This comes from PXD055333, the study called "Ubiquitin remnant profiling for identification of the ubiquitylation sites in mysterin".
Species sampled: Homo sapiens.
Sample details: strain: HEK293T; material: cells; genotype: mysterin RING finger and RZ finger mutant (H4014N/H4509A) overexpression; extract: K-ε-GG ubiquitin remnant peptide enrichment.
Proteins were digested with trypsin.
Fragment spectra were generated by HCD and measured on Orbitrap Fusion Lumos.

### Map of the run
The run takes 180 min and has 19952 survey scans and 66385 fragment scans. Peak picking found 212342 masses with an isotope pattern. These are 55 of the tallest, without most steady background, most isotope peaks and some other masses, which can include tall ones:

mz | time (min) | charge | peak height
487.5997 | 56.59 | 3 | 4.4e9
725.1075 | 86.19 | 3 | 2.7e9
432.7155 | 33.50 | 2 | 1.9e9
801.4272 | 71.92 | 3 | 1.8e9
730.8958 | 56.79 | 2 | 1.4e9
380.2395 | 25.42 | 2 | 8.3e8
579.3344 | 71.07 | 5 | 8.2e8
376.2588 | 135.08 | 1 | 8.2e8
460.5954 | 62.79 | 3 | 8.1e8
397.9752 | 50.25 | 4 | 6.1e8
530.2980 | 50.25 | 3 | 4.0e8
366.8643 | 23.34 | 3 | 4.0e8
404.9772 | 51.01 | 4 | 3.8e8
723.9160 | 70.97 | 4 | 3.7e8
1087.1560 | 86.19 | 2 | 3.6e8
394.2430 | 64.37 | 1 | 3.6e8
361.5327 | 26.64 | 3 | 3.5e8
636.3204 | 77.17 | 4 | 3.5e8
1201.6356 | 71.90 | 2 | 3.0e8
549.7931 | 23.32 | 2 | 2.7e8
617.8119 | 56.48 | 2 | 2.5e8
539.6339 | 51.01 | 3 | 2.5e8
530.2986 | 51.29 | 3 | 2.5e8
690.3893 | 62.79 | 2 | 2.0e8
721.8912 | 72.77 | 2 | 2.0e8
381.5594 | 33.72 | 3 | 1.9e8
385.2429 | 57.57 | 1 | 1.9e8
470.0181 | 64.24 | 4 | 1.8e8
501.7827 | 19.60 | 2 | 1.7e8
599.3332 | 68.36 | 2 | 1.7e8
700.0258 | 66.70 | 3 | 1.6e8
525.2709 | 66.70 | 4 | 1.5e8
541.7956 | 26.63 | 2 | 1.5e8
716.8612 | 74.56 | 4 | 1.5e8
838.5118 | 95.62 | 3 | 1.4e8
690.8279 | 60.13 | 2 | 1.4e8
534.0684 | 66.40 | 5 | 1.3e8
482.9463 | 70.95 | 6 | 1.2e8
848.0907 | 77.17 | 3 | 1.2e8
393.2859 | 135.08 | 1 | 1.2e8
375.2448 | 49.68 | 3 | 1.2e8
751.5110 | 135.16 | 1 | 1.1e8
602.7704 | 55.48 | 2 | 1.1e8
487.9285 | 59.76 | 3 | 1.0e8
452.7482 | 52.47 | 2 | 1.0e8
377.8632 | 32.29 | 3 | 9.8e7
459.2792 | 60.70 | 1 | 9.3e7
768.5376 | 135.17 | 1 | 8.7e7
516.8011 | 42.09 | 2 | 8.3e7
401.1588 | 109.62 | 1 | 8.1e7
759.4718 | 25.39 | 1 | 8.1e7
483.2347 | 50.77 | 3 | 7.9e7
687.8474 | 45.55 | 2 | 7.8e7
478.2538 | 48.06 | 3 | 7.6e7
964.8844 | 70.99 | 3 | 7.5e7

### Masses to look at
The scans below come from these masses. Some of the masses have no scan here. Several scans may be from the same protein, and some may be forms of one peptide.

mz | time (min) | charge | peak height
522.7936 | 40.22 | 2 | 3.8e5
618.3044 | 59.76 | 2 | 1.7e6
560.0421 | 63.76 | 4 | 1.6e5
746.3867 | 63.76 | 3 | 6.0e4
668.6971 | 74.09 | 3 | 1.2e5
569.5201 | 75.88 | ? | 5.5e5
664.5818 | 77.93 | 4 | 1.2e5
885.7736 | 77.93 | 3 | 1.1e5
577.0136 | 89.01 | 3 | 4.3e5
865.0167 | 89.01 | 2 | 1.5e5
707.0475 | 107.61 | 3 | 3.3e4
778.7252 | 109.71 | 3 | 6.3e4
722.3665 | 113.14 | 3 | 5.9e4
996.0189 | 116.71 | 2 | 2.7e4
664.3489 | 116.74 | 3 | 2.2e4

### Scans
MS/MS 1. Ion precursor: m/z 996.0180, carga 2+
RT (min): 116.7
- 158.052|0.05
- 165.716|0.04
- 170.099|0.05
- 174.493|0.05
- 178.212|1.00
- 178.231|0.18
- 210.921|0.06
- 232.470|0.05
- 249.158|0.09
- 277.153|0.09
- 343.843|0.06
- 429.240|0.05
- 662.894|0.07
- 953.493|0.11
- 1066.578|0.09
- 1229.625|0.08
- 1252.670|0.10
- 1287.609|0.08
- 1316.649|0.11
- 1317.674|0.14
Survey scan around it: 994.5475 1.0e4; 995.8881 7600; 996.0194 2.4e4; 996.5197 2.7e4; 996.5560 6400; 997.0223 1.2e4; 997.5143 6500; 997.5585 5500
Assignment: YLLDGISYLLQM(ox)LNYR (strong)
From: RAB7A-interacting MON1-CCZ1 complex subunit 1 (RIMOC1, A6NDU8)
Ion assignments: 953.493 (y7); 1316.649 (y10); 1066.578 (y8); 277.153 (b2); 249.158 (a2); 1229.625 (y9)

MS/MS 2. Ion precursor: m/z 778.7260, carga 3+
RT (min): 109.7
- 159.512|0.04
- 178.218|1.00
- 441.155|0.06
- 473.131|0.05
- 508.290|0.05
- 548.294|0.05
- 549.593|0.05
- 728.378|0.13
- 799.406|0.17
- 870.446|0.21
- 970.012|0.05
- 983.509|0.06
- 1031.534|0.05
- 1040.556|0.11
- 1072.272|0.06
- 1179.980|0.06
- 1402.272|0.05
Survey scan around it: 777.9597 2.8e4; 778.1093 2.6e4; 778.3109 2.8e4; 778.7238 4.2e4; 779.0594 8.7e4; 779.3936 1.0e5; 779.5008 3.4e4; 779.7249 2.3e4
Assignment: LAAC(cam)FLDSMATLGLAAYGYGIR (weak)
From: Glycogen phosphorylase, liver form (PYGL, P06737) (or a close relative), if the peptide is right
Ion assignments: 870.446 (y8); 799.406 (y7); 728.378 (y6); 1040.556 (y10); 548.294 (y5-NH3); 508.290 (y4)

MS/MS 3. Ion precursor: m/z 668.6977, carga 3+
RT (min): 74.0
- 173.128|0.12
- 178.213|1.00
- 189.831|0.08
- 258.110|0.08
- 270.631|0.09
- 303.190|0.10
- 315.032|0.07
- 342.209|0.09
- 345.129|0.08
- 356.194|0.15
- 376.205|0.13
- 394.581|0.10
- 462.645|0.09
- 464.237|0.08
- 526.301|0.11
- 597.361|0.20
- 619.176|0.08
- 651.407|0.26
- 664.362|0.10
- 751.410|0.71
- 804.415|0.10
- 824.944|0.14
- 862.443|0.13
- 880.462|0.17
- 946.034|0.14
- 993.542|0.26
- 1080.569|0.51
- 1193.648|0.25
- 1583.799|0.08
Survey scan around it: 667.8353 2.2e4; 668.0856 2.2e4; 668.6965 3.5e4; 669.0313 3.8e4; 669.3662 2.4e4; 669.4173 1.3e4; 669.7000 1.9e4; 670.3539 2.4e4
Assignment: (ac)-AK(gg)VEQVLSLEPQHELK (very strong)
From: Vesicle-associated membrane protein-associated protein B/C (VAPB, O95292)
Ion assignments: 751.410 (y6); 1080.569 (y9); 993.542 (y8); 1193.648 (y10); 880.462 (y7); 356.194 (b2); 946.034 (y15^2+); 824.944 (y14^2+); 376.205 (y6^2+); 862.443 (y7-H2O); 526.301 (y4); 258.110 (internal EQ)

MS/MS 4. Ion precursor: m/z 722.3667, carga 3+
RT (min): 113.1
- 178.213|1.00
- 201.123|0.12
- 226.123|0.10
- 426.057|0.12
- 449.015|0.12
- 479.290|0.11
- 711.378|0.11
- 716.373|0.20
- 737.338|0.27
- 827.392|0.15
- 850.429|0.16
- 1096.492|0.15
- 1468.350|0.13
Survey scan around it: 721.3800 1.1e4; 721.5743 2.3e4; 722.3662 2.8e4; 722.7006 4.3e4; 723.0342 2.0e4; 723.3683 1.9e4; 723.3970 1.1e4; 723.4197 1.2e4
Assignment: QPDLFKDIINMLFYHDR (weak)
From: Glycogen phosphorylase, liver form (PYGL, P06737), if the peptide is right
Ion assignments: 737.338 (y5); 716.373 (precursor-H2O^3+); 850.429 (y6); 827.392 (b7-NH3); 711.378 (b6-H2O); 226.123 (b2)

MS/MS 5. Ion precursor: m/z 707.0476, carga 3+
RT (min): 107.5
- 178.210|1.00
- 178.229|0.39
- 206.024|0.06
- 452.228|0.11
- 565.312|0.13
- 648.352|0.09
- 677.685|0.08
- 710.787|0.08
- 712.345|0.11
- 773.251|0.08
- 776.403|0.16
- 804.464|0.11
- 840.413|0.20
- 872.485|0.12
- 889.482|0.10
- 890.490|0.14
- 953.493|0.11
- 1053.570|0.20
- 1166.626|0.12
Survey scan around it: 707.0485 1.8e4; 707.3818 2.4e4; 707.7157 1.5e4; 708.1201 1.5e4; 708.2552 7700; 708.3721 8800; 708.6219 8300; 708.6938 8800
Assignment: KYLLDGISYLLQM(ox)LNYR (strong)
From: RAB7A-interacting MON1-CCZ1 complex subunit 1 (RIMOC1, A6NDU8)
Ion assignments: 840.413 (y6); 1053.570 (b9); 890.490 (b8); 565.312 (y4); 1166.626 (b10); 872.485 (b8-H2O); 953.493 (y7); 452.228 (y3); 712.345 (y5); 648.352 (y5-CH4SO)

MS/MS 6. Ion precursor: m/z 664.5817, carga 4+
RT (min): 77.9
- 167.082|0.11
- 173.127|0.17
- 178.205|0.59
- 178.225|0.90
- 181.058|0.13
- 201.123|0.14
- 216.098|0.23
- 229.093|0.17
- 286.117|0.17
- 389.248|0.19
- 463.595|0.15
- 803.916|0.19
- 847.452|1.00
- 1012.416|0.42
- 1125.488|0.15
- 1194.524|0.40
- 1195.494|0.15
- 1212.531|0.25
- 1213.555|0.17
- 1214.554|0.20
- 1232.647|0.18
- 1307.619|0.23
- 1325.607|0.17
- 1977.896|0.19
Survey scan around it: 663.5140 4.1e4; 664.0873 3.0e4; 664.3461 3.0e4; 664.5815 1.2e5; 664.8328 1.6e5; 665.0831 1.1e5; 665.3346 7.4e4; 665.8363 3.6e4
Assignment: SQYAHYFDLSLVNNGVDETLK(gg)K (strong)
From: 55 kDa erythrocyte membrane protein (MPP1, Q00013)
Ion assignments: 847.452 (y6); 1012.416 (b8); 1194.524 (b10-H2O); 1212.531 (b10); 216.098 (b2); 389.248 (y2); 173.127 (internal LS-CO); 1325.607 (b11); 286.117 (internal NNG); 229.093 (internal NN); 1195.494 (b10-NH3); 201.123 (internal LS)

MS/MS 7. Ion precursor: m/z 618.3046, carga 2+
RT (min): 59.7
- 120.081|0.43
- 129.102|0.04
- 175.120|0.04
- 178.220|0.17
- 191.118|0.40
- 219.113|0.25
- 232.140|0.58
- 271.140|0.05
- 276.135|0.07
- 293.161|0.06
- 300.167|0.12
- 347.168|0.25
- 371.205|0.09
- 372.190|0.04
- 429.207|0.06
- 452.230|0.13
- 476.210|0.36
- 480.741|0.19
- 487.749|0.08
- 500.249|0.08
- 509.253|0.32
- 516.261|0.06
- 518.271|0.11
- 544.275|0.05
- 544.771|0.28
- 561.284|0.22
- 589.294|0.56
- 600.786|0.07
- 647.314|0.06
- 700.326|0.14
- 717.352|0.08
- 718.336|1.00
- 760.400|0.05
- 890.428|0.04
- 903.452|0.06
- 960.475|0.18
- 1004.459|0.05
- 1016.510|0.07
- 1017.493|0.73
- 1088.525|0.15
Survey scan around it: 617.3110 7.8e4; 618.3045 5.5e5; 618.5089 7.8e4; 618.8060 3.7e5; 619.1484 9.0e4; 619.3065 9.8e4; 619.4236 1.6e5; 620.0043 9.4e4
Assignment: QFK(gg)EEDGLR (strong)
From: Vesicle-associated membrane protein-associated protein B/C (VAPB, O95292)
Ion assignments: 718.336 (y6); 589.294 (y5); 120.081 (Imm-F); 480.741 (y7^2+); 960.475 (y7); 700.326 (y6-H2O); 518.271 (b3); 276.135 (b2); 647.314 (b4); 175.120 (y1)

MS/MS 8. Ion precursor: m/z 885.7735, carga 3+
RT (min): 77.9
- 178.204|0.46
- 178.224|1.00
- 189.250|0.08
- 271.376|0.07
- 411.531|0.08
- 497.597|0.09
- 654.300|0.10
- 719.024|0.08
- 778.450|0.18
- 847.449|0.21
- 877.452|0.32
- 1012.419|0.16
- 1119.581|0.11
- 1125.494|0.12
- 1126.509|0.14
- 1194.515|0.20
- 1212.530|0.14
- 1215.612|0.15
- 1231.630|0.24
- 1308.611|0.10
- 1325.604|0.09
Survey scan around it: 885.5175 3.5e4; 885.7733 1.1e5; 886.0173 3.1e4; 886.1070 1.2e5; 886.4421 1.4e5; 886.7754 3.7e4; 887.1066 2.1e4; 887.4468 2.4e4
The same neutral mass as scan 6, at another charge and at about the same time. Recurring here: that scan's b8, b10, b11 and y6.
Assignment: SQYAHYFDLSLVNNGVDETLK(gg)K (strong)
From: 55 kDa erythrocyte membrane protein (MPP1, Q00013)
Ion assignments: 1231.630 (y10); 847.449 (y6); 1194.515 (b10-H2O); 1012.419 (b8); 1212.530 (b10); 1125.494 (b9); 1308.611 (b11-NH3); 654.300 (b11-H2O^2+); 1325.604 (b11)

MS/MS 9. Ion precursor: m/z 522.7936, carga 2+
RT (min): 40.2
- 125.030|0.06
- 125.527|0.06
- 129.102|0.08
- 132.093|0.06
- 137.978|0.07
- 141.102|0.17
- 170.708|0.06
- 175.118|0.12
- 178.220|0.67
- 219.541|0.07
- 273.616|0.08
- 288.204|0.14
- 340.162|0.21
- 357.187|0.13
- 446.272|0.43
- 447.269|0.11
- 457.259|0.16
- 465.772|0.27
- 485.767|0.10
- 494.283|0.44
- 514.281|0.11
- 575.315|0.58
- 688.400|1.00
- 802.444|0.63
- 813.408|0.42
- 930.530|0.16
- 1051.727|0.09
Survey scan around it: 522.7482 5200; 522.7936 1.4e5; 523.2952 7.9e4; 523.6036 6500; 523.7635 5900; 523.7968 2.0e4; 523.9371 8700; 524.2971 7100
Assignment: K(gg)NLESALR (very strong)
From: Cytoplasmic dynein 1 heavy chain 1 (DYNC1H1, Q14204)
Ion assignments: 688.400 (y6); 802.444 (y7); 575.315 (y5); 446.272 (y4); 340.162 (b2-NH3); 288.204 (y2); 357.187 (b2); 175.118 (y1); 514.281 (precursor-NH3^2+)

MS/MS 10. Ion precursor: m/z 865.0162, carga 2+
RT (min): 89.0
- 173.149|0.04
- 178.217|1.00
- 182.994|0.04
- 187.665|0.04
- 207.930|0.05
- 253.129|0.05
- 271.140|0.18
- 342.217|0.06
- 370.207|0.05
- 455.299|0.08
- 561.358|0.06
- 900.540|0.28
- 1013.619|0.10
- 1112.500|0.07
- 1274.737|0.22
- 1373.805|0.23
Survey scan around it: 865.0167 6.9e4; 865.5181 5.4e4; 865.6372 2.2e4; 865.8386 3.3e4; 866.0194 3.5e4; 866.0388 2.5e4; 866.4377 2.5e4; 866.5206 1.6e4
Assignment: LK(gg)VNFLPEIITLSK (strong)
From: Cytoplasmic dynein 1 heavy chain 1 (DYNC1H1, Q14204)
Ion assignments: 900.540 (y8); 1373.805 (y12); 1274.737 (y11); 1013.619 (y9); 455.299 (b3); 561.358 (y5)

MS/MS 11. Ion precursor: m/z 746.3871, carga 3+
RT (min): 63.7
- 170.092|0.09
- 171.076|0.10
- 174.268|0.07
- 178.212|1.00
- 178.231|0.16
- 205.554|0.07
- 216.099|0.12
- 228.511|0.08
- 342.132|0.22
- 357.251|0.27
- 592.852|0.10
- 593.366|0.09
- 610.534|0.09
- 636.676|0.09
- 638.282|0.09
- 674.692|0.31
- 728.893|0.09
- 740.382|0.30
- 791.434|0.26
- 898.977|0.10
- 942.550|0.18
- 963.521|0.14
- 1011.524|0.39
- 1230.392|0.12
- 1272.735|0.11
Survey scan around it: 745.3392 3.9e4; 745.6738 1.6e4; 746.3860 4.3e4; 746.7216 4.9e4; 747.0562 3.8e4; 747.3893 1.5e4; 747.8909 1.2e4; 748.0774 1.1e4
Assignment: QSPEDVYFSK(gg)SEQLKPLK (strong); or QSPEDVYFSKSEQLK(gg)PLK (very weak)
Too few site-determining ions to place the modification firmly.
From: Ephrin type-A receptor 2 (EPHA2, P29317)
Ion assignments (top candidate): 1011.524 (y16^2+); 674.692 (y16^3+); 740.382 (precursor-H2O^3+); 357.251 (y3); 791.434 (y12^2+); 942.550 (y8); 216.099 (b2); 592.852 (y9^2+); 638.282 (b6-H2O)

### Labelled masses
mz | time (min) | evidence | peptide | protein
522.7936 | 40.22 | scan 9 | K(gg)NLESALR | DYNC1H1
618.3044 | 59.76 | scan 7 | QFK(gg)EEDGLR | VAPB
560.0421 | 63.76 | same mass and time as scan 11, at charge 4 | QSPEDVYFSK(gg)SEQLKPLK (site uncertain) | EPHA2
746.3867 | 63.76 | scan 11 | QSPEDVYFSK(gg)SEQLKPLK (site uncertain) | EPHA2
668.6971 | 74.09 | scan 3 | (ac)-AK(gg)VEQVLSLEPQHELK | VAPB
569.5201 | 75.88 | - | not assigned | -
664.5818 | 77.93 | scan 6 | SQYAHYFDLSLVNNGVDETLK(gg)K | MPP1
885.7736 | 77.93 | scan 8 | SQYAHYFDLSLVNNGVDETLK(gg)K | MPP1
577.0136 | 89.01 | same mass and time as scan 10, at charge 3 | LK(gg)VNFLPEIITLSK | DYNC1H1
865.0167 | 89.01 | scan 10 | LK(gg)VNFLPEIITLSK | DYNC1H1
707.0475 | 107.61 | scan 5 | KYLLDGISYLLQM(ox)LNYR | RIMOC1
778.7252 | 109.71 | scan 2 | LAAC(cam)FLDSMATLGLAAYGYGIR (uncertain) | PYGL (or a close relative), if the peptide is right
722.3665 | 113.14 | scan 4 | QPDLFKDIINMLFYHDR (uncertain) | PYGL, if the peptide is right
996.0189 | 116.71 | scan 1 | YLLDGISYLLQM(ox)LNYR | RIMOC1
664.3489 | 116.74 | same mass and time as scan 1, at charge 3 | YLLDGISYLLQM(ox)LNYR | RIMOC1

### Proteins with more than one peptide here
- Scans 1 and 5: 2 peptides of RAB7A-interacting MON1-CCZ1 complex subunit 1 (RIMOC1, A6NDU8). These scans cover residues 162-178 of its 294 residues.
- Scans 3 and 7: 2 peptides of Vesicle-associated membrane protein-associated protein B/C (VAPB, O95292). These scans cover residues 2-17 and 189-197 of its 243 residues.
- Scans 9 and 10: 2 peptides of Cytoplasmic dynein 1 heavy chain 1 (DYNC1H1, Q14204). These scans cover residues 735-748 and 3621-3628 of its 4646 residues.